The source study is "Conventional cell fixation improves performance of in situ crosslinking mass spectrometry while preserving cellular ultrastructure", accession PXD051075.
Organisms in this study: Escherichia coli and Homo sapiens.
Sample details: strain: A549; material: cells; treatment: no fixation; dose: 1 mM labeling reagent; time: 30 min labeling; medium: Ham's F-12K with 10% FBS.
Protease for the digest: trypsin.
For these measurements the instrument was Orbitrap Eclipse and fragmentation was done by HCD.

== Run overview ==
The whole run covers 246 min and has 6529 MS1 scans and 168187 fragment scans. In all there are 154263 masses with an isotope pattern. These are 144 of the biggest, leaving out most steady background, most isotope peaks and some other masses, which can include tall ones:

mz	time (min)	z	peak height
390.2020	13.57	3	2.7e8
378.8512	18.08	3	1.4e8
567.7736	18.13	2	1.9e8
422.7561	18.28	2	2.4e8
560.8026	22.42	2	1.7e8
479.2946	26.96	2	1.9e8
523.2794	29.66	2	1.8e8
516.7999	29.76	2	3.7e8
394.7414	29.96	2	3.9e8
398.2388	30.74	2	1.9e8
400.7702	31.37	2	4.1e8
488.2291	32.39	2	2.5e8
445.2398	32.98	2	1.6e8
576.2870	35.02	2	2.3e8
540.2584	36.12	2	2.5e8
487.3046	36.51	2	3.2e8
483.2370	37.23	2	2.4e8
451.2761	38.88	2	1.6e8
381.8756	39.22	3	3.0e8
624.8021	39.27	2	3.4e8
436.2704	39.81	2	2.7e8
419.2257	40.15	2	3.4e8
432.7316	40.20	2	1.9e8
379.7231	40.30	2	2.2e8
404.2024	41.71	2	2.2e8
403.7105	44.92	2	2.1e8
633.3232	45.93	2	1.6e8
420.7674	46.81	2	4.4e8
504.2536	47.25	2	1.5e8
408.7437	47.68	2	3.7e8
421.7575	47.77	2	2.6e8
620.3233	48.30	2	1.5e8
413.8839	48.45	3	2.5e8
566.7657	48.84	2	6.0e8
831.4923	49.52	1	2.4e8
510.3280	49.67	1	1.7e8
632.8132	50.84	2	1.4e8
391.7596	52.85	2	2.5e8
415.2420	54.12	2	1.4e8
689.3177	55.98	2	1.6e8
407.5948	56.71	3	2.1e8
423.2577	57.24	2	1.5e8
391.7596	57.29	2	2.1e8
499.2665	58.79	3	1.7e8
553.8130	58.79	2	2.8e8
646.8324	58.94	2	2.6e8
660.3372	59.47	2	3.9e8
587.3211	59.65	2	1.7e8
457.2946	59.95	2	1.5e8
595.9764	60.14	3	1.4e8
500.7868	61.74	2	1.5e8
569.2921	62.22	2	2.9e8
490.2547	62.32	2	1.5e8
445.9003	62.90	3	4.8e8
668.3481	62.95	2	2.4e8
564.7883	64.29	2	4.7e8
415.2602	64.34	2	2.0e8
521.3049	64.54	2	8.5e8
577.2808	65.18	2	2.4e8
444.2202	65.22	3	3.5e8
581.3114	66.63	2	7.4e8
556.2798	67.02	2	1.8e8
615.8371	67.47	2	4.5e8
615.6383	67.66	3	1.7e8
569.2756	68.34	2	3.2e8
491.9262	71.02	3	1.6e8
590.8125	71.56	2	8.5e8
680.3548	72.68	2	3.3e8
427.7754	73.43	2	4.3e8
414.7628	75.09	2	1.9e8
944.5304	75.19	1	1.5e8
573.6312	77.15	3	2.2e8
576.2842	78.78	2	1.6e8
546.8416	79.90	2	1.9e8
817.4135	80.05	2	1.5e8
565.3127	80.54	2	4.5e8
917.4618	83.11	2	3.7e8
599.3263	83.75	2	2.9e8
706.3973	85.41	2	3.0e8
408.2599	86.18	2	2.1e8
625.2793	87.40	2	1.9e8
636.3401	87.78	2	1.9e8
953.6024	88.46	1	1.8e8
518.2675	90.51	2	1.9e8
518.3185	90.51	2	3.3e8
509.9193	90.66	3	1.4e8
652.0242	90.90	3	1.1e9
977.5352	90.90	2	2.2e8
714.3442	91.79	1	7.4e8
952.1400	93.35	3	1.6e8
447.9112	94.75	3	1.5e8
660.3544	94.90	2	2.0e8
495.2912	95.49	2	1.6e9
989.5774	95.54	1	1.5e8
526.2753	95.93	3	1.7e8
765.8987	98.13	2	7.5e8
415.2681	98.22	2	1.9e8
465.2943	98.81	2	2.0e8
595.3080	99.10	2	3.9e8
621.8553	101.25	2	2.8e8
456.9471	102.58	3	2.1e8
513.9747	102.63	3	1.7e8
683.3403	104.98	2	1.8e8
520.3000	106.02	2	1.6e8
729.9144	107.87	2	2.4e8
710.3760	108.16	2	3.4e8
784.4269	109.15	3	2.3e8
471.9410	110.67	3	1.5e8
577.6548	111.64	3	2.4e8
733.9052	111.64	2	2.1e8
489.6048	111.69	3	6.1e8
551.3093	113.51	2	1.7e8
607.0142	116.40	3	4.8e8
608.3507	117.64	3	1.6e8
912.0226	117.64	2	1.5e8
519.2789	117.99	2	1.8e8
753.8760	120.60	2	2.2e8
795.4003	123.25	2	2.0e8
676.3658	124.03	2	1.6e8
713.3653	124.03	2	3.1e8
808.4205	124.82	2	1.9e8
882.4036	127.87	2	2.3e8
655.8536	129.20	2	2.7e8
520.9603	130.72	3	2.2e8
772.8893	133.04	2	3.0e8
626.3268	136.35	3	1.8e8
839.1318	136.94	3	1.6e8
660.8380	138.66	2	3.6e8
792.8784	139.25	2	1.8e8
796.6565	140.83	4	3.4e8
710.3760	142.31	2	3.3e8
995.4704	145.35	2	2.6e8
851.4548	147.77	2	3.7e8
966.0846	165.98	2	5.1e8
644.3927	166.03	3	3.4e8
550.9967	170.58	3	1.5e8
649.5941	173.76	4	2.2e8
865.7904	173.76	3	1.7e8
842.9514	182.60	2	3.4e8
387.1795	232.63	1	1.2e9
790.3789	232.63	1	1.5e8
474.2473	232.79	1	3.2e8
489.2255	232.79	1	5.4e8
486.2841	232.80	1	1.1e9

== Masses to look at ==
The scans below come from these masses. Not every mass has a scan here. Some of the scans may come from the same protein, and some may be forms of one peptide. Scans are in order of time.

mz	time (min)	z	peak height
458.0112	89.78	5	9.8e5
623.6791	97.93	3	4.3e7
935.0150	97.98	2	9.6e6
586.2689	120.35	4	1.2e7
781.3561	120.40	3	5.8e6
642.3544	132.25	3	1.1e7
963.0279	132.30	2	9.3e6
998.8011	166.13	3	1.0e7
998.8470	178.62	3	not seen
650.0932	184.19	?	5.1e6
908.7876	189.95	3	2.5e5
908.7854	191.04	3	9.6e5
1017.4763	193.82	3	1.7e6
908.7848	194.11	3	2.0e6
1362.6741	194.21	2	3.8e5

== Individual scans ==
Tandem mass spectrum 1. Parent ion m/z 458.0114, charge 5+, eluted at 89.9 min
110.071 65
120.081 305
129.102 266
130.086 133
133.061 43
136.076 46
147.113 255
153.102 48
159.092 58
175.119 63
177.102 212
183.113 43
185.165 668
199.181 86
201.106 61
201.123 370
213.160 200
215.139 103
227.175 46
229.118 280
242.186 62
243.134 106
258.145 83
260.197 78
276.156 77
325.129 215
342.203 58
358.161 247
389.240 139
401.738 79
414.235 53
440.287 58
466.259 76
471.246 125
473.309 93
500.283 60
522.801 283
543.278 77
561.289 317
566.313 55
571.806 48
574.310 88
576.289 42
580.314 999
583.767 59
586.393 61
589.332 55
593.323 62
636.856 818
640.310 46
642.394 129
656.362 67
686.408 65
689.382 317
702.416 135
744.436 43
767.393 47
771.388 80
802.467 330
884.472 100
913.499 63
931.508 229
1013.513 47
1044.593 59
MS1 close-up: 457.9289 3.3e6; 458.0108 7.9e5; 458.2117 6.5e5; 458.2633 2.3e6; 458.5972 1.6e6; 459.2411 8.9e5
Peak identities: 120.081 = imm. F; 129.102 = y1-H2O; 147.113 = y1; 177.102 = a2; 130.086 = y1-NH3; 260.197 = y2; 110.071 = imm. H; 242.186 = y2-H2O; 583.767 = y10²⁺; 640.310 = y11²⁺
Interpretation: GFDQDMANKIGEHMEEHGIK - low
Probable second peptide in the scan: VLDLELKGDIEK (3+), giving 213.160 = b2; 276.156 = y2; 389.240 = y3; 561.289 = y5; 689.382 = y6; 802.467 = y7; 931.508 = y8; 1044.593 = y9

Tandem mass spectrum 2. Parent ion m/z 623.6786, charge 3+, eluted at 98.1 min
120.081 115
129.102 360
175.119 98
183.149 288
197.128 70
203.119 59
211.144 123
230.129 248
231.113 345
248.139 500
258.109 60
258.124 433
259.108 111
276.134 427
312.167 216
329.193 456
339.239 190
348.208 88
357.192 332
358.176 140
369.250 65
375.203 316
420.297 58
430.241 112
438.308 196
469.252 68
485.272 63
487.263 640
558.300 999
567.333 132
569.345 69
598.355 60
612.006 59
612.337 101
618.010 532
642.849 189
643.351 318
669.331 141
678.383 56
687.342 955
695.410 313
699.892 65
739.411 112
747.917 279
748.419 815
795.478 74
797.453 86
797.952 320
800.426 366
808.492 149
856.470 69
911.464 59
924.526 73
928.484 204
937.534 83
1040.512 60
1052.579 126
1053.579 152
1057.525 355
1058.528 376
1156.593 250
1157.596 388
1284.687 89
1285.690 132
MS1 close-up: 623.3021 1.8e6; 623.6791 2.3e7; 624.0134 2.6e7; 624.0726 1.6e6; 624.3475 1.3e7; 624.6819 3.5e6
Peak identities: 558.300 = y6; 687.342 = y7; 487.263 = y5; 248.139 = a2; 329.193 = y3; 258.124 = b2-H2O; 276.134 = b2; 1058.528 = y10 M+1; 800.426 = y8; 1057.525 = y10; 357.192 = b3-H2O; 375.203 = b3; 695.410 = internal-PIKVEQ; 183.149 = internal-PI-CO; 747.917 = y14²⁺; 1156.593 = y11; 312.167 = y3-NH3; 928.484 = y9; 438.308 = internal-VPIK; 339.239 = internal-PIK; 642.849 = y12²⁺; 1053.579 = b9-NH3 M+1; 669.331 = y7-H2O; 358.176 = b3-NH3; 1285.690 = y12 M+1; 567.333 = b5-H2O; 1052.579 = b9-NH3; 211.144 = internal-PI; 120.081 = imm. F; 430.241 = y4; 739.411 = y14-NH3²⁺; 259.108 = b2-NH3; 175.119 = y1; 1284.687 = y12; 797.453 = y15²⁺; 795.478 = b7-NH3; 924.526 = b8-NH3; 197.128 = internal-VP; 469.252 = y5-H2O; 485.272 = internal-KVEQ; 258.109 = internal-EQ; 911.464 = y9-NH3
Interpretation: QFVPIKVEQIEAGTPGR - very high

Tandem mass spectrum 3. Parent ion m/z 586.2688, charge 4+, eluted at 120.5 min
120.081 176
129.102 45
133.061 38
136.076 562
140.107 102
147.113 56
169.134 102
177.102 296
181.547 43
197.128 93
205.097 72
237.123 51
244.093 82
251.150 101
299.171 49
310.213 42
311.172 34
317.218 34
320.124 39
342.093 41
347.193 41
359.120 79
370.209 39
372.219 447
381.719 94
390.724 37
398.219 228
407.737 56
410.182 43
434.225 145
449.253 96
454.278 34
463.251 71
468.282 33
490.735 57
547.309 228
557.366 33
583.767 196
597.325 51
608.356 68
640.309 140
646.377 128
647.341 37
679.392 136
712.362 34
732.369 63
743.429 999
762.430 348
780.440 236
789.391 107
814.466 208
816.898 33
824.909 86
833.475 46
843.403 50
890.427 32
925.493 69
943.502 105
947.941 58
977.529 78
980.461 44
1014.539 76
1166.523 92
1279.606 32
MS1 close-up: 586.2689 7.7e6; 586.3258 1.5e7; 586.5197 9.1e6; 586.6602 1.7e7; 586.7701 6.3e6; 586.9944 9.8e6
Peak identities: 177.102 = a2; 583.767 = y10²⁺; 120.081 = imm. F; 640.309 = y11²⁺; 789.391 = y13²⁺; 1166.523 = y10; 824.909 = y14²⁺; 359.120 = internal-DQD; 205.097 = b2; 732.369 = y12²⁺; 947.941 = y16²⁺; 490.735 = y8²⁺; 147.113 = y1; 843.403 = y7; 129.102 = y1-H2O; 980.461 = y8; 320.124 = b3; 370.209 = internal-ANK[Propionyl]; 317.218 = y3; 454.278 = y4; 712.362 = y6; 1279.606 = y11; 890.427 = y15²⁺
Interpretation: GFDQDMANK[Propionyl]IGEHMEEHGIK - high

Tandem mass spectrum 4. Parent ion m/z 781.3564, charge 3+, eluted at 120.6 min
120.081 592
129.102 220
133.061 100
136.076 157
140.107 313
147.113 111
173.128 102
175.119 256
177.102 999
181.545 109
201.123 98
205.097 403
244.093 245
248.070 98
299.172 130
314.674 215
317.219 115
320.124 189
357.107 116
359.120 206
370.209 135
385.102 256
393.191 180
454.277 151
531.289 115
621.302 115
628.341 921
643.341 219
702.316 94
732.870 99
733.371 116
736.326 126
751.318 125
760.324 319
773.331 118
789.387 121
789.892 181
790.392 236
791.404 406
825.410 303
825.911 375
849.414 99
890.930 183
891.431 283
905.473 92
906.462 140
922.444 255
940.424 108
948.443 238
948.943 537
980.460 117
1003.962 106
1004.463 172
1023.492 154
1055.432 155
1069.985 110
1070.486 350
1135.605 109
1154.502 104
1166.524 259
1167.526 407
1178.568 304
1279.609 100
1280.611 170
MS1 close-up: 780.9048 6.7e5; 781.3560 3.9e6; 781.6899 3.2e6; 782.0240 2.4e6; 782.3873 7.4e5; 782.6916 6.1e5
Peak identities: 177.102 = a2; 120.081 = imm. F; 205.097 = b2; 1166.524 = y10; 790.392 = y13²⁺ M+2; 129.102 = y1-H2O; 359.120 = internal-DQD; 320.124 = b3; 789.892 = y13²⁺ M+1; 454.277 = y4; 370.209 = internal-ANK[Propionyl]; 789.387 = y13²⁺; 980.460 = y8; 317.219 = y3; 147.113 = y1; 1279.609 = y11
Interpretation: GFDQDMANK[Propionyl]IGEHMEEHGIK - very low

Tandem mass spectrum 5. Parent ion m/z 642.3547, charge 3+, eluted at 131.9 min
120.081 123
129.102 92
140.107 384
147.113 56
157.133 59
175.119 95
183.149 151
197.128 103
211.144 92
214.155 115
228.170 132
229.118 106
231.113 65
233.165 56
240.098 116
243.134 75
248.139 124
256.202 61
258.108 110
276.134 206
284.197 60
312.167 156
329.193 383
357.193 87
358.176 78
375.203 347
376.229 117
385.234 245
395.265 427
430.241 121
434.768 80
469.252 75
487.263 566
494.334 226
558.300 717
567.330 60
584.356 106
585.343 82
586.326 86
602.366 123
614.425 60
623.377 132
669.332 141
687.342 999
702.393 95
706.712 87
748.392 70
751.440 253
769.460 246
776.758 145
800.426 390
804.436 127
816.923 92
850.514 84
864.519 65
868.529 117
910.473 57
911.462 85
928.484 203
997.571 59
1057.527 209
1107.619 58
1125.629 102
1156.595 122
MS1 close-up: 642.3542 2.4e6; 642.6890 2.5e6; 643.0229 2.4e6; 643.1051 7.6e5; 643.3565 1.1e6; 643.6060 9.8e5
Compared with scan 2, this peptide measures about 56.03 Da heavier. The peaks in common include scan 2's y4, y5, y6, y7, y8, y9, y10 and y11.
Peak identities: 687.342 = y7; 558.300 = y6; 487.263 = y5; 395.265 = internal-PIK[Propionyl]; 800.426 = y8; 329.193 = y3; 375.203 = b3; 751.440 = internal-PIK[Propionyl]VEQ; 769.460 = b6; 385.234 = b6²⁺; 494.334 = internal-VPIK[Propionyl]; 1057.527 = y10; 276.134 = b2; 928.484 = y9; 312.167 = y3-NH3; 183.149 = internal-PI-CO; 669.332 = y7-H2O; 623.377 = internal-PIK[Propionyl]VE; 248.139 = a2; 120.081 = imm. F; 1156.595 = y11; 430.241 = y4; 376.229 = b6-H2O²⁺; 868.529 = b7; 240.098 = internal-EQ-H2O; 258.108 = internal-EQ; 229.118 = internal-VE; 197.128 = internal-VP; 1125.629 = b9; 175.119 = y1; 211.144 = internal-PI; 357.193 = b3-H2O; 911.462 = y9-NH3; 850.514 = b7-H2O; 585.343 = b5; 434.768 = b7²⁺; 358.176 = b3-NH3; 243.134 = internal-IE; 469.252 = y5-H2O; 256.202 = internal-K[Propionyl]V-CO; 284.197 = internal-K[Propionyl]V; 567.330 = b5-H2O; 997.571 = b8; 1107.619 = b9-H2O; 910.473 = y9-H2O
Interpretation: QFVPIK[Propionyl]VEQIEAGTPGR - high

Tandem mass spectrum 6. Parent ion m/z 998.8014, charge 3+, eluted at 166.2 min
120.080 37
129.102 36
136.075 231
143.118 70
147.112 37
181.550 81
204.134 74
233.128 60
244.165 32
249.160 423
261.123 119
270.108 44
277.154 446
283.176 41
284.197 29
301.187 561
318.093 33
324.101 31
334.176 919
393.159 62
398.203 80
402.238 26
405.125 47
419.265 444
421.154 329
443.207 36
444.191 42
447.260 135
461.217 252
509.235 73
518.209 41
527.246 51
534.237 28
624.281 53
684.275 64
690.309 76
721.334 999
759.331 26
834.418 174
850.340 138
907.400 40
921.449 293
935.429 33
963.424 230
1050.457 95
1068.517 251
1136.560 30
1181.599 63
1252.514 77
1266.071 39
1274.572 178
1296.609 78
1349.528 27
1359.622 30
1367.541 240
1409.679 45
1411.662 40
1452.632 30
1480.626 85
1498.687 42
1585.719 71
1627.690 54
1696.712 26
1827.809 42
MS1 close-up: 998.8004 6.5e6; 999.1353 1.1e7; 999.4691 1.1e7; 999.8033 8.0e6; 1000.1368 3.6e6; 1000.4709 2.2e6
Peak identities: 721.334 = y6; 334.176 = b3; 301.187 = y3; 277.154 = b2; 419.265 = a4; 249.160 = a2; 421.154 = internal-PYC[Carbamidomethyl]; 921.449 = y8; 461.217 = y4; 1068.517 = y9; 136.075 = imm. Y; 1274.572 = y22²⁺; 834.418 = y7; 447.260 = b4; 261.123 = internal-PY; 398.203 = internal-PGDK; 690.309 = internal-PGDKEY; 204.134 = y2; 1585.719 = y14; 1181.599 = y10; 233.128 = internal-PY-CO; 624.281 = y5; 527.246 = internal-PGDKE; 405.125 = internal-SSDD; 1409.679 = b12; 270.108 = internal-PGD; 444.191 = y4-NH3; 1498.687 = y13; 518.209 = internal-PYC[Carbamidomethyl]P; 283.176 = y3-H2O; 1411.662 = y12; 907.400 = b16²⁺; 120.080 = imm. F; 147.112 = y1; 129.102 = y1-H2O; 443.207 = y4-H2O; 318.093 = internal-SDD; 324.101 = internal-YC[Carbamidomethyl]; 1136.560 = b10; 1359.622 = y24²⁺; 284.197 = internal-LGI; 534.237 = internal-LPYC[Carbamidomethyl]
Interpretation: YLGIPGDKEYC[Carbamidomethyl]ISSDDLFSLPYC[Carbamidomethyl]PGK - very high

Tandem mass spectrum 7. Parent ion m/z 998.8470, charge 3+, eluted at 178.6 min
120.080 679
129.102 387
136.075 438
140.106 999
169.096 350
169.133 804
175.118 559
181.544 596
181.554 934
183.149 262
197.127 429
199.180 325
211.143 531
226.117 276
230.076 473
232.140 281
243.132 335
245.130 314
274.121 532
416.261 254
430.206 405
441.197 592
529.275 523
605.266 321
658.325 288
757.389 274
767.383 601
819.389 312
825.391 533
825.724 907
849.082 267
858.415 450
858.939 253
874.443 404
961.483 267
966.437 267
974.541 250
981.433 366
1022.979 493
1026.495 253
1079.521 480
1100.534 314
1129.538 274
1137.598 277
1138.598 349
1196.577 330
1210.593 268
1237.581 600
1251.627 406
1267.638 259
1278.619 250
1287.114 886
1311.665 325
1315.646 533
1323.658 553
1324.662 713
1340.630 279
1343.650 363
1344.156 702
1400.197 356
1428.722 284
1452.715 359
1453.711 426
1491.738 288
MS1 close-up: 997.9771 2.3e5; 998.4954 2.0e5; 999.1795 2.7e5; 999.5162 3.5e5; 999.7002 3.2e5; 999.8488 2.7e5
Peak identities: 1324.662 = y12 M+1; 175.118 = y1; 1323.658 = y12; 1315.646 = b12; 136.075 = imm. Y; 1453.711 = y13 M+1; 1452.715 = y13; 1138.598 = y10 M+1; 658.325 = b12²⁺; 1428.722 = b13; 232.140 = y2; 1137.598 = y10; 416.261 = y4; 974.541 = y9
Interpretation: LRVVAQSTN[Deamidated]SEEIIEGEYNTVMLAIGR via the M+1 peak - low or LRVVAQ[Deamidated]STNSEEIIEGEYNTVMLAIGR via the M+1 peak - very low

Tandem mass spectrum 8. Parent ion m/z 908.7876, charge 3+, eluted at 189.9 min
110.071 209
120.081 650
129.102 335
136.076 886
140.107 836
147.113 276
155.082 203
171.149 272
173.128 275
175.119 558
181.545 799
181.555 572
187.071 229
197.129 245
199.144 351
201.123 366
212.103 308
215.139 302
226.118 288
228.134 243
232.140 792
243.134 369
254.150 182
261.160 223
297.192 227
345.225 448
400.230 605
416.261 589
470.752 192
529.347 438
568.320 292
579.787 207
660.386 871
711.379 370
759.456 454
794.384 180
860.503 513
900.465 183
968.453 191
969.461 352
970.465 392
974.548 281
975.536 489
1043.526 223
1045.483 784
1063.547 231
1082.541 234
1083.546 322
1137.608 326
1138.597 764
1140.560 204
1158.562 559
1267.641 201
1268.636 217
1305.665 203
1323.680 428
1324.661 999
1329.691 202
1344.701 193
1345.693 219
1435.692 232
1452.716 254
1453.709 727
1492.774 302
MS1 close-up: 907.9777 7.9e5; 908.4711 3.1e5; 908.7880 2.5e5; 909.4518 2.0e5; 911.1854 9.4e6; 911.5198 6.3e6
Peak identities: 1324.661 = y12; 136.076 = imm. Y; 660.386 = y6; 232.140 = y2; 1045.483 = b10; 1138.597 = y10; 1453.709 = y13; 416.261 = y4; 1158.562 = b11; 175.119 = y1; 860.503 = y8; 975.536 = y9; 759.456 = y7; 345.225 = y3; 529.347 = y5; 243.134 = internal-EI; 201.123 = internal-TV; 199.144 = b2; 215.139 = internal-EI-CO; 173.128 = internal-TV-CO; 171.149 = a2; 1435.692 = y13-H2O; 187.071 = internal-EG; 1268.636 = y11 M+1; 1140.560 = b11-H2O; 1267.641 = y11
Interpretation: VVAQSTNSEEIIEGEYN[Deamidated]TVMLAIGR - high or VVAQSTNSEEIIEGEYNTVMLAIGR via the M+1 peak - very low

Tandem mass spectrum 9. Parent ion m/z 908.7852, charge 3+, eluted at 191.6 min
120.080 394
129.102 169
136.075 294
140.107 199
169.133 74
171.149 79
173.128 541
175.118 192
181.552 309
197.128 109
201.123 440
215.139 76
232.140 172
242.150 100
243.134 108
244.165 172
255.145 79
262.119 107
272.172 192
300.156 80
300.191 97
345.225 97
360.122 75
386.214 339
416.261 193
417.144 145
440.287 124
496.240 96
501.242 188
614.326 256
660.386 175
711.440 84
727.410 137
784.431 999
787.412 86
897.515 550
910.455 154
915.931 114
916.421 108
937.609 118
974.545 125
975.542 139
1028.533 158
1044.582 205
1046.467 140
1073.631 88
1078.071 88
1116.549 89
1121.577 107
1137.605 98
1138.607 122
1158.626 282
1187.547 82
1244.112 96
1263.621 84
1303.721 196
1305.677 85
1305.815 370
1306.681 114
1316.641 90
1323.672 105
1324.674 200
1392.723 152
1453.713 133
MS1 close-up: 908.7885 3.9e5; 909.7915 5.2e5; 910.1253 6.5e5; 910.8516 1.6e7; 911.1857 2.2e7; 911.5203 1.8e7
The same precursor as scan 8, but 2 min later. A modification may sit on another residue here, which would move the fragments between the two sites. Shared peaks include that scan's y1, y2, y3, y4 and y6.
Peak identities: 136.075 = imm. Y; 416.261 = y4; 175.118 = y1; 660.386 = y6; 232.140 = y2; 1046.467 = b10; 975.542 = y9 M+1; 974.545 = y9; 1138.607 = y10 M+1; 1323.672 = y12; 1137.605 = y10; 345.225 = y3; 171.149 = a2
Interpretation: VVAQSTN[Deamidated]SEEIIEGEYNTVMLAIGR - moderate or VVAQ[Deamidated]STNSEEIIEGEYNTVMLAIGR - very low

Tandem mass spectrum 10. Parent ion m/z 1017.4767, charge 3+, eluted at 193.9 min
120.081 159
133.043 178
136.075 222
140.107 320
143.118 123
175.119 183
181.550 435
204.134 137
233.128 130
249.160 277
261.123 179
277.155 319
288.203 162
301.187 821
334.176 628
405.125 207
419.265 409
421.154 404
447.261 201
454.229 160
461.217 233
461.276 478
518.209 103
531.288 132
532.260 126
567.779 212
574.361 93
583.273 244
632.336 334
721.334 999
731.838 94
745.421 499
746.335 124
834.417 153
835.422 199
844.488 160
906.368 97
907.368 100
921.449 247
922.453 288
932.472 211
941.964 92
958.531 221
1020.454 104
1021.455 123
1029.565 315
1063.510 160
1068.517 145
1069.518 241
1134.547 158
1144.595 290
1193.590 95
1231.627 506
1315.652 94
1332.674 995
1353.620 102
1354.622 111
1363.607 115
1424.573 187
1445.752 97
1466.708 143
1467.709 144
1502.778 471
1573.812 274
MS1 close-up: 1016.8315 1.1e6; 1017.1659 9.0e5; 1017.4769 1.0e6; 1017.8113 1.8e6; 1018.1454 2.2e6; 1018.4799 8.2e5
Peak identities: 721.334 = y6; 301.187 = y3; 334.176 = b3; 461.276 = internal-LFSL; 419.265 = a4; 421.154 = internal-PYC[Carbamidomethyl]; 277.155 = b2; 922.453 = y8 M+1; 249.160 = a2; 921.449 = y8; 583.273 = internal-PGDK[Propionyl]E; 461.217 = y4; 136.075 = imm. Y; 405.125 = internal-SSDD; 447.261 = b4; 133.043 = imm. C(cam); 454.229 = internal-PGDK[Propionyl]; 120.081 = imm. F; 834.417 = y7; 1068.517 = y9; 204.134 = y2; 746.335 = internal-PGDK[Propionyl]EY; 518.209 = internal-PYC[Carbamidomethyl]P
Interpretation: YLGIPGDK[Propionyl]EYC[Carbamidomethyl]ISSDDLFSLPYC[Carbamidomethyl]PGK - low

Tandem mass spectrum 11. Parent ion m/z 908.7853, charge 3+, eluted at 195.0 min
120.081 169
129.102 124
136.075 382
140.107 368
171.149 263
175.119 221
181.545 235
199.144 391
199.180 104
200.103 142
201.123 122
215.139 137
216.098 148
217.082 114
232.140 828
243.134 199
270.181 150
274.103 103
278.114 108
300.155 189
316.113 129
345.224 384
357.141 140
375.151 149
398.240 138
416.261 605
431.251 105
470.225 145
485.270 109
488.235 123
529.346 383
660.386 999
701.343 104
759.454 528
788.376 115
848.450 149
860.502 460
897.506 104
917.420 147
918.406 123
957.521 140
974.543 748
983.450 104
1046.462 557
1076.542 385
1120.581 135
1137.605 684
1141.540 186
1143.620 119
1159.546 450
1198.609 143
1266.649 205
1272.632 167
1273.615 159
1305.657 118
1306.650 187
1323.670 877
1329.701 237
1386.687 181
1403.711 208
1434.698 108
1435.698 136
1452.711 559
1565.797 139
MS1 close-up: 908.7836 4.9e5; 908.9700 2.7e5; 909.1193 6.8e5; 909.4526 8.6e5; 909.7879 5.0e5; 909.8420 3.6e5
Same precursor as scan 8, but 5 min later. A modification may sit on another residue here, which would move the fragments between the two sites. The peaks in common include that scan's y1, y2, y3, y4, y5, y6, y7 and y8.
Peak identities: 660.386 = y6; 1323.670 = y12; 232.140 = y2; 974.543 = y9; 1137.605 = y10; 416.261 = y4; 1452.711 = y13; 1046.462 = b10; 759.454 = y7; 860.502 = y8; 1159.546 = b11; 199.144 = b2; 345.224 = y3; 529.346 = y5; 136.075 = imm. Y; 171.149 = a2; 175.119 = y1; 1266.649 = y11; 243.134 = internal-EI; 300.155 = internal-IEG; 1306.650 = y12-NH3; 1141.540 = b11-H2O; 1272.632 = b12; 270.181 = b3; 216.098 = internal-QS; 917.420 = b9; 200.103 = internal-AQ; 957.521 = y9-NH3; 1565.797 = y14; 398.240 = b4; 215.139 = internal-EI-CO; 1435.698 = y13-NH3; 1120.581 = y10-NH3; 316.113 = internal-EGE; 201.123 = internal-TV; 1305.657 = y12-H2O; 788.376 = b8; 217.082 = internal-TN[Deamidated]; 485.270 = b5; 1434.698 = y13-H2O; 278.114 = internal-YN; 701.343 = b7
Interpretation: VVAQSTN[Deamidated]SEEIIEGEYNTVMLAIGR - high

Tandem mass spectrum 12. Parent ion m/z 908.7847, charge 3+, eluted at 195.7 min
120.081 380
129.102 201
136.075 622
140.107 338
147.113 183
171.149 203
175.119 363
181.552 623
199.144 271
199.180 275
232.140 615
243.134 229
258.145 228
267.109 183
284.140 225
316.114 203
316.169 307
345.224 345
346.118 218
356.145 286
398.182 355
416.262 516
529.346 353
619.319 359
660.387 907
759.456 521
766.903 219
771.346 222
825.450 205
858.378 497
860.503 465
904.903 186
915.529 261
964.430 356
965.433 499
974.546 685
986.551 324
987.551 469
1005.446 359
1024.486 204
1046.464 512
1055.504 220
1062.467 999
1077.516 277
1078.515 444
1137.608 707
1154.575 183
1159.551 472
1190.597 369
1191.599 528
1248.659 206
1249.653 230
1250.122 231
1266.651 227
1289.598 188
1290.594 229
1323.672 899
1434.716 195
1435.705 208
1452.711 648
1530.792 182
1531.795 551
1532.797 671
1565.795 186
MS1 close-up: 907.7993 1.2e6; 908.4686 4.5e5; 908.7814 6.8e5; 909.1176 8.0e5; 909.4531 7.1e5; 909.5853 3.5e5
Same precursor as scan 11. The peaks in common include scan 11's y7, y8, y9, y10, y11, y12, y13 and y14.
Peak identities: 660.387 = y6; 1323.672 = y12; 1137.608 = y10; 974.546 = y9; 1452.711 = y13; 136.075 = imm. Y; 232.140 = y2; 759.456 = y7; 416.262 = y4; 1046.464 = b10; 1159.551 = b11; 860.503 = y8; 175.119 = y1; 529.346 = y5; 345.224 = y3; 316.169 = internal-MLA; 199.144 = b2; 243.134 = internal-EI; 1266.651 = y11; 771.346 = b8-NH3; 171.149 = a2; 316.114 = internal-EGE; 1434.716 = y13-H2O; 1565.795 = y14
Interpretation: VVAQSTN[Deamidated]SEEIIEGEYNTVMLAIGR - moderate or VVAQ[Deamidated]STNSEEIIEGEYNTVMLAIGR - very low

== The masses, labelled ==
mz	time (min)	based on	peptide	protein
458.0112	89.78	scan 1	GFDQDMANKIGEHMEEHGIK (uncertain)	TXNRD1, if the peptide is right
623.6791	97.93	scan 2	QFVPIKVEQIEAGTPGR	TXNRD1
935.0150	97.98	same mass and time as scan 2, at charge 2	QFVPIKVEQIEAGTPGR	TXNRD1
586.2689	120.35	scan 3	GFDQDMANK[Propionyl]IGEHMEEHGIK	TXNRD1
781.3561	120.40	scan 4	GFDQDMANK[Propionyl]IGEHMEEHGIK (only a guess)	TXNRD1, if the peptide is right
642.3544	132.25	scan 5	QFVPIK[Propionyl]VEQIEAGTPGR	TXNRD1
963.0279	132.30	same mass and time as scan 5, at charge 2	QFVPIK[Propionyl]VEQIEAGTPGR	TXNRD1
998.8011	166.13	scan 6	YLGIPGDKEYC[Carbamidomethyl]ISSDDLFSLPYC[Carbamidomethyl]PGK	TXNRD1
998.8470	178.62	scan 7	LRVVAQSTN[Deamidated]SEEIIEGEYNTVMLAIGR via the M+1 peak (uncertain)	TXNRD1
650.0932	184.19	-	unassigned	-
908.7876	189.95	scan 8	VVAQSTNSEEIIEGEYN[Deamidated]TVMLAIGR	TXNRD1
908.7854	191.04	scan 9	VVAQSTN[Deamidated]SEEIIEGEYNTVMLAIGR (uncertain)	TXNRD1, if the peptide is right
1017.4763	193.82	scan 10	YLGIPGDK[Propionyl]EYC[Carbamidomethyl]ISSDDLFSLPYC[Carbamidomethyl]PGK (only a guess)	TXNRD1, if the peptide is right
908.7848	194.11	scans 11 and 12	VVAQSTN[Deamidated]SEEIIEGEYNTVMLAIGR	TXNRD1
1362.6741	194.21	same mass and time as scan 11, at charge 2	VVAQSTN[Deamidated]SEEIIEGEYNTVMLAIGR	TXNRD1

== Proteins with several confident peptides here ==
- Scans 2, 3, 5, 6, 7, 8, 11 and 12: 5 peptides of Thioredoxin reductase 1, cytoplasmic (TXNRD1, Q16881). These scans cover residues 317-342, 377-396 and 400-443 of its 649 residues. Scans 1, 4, 9 and 10 may belong here too.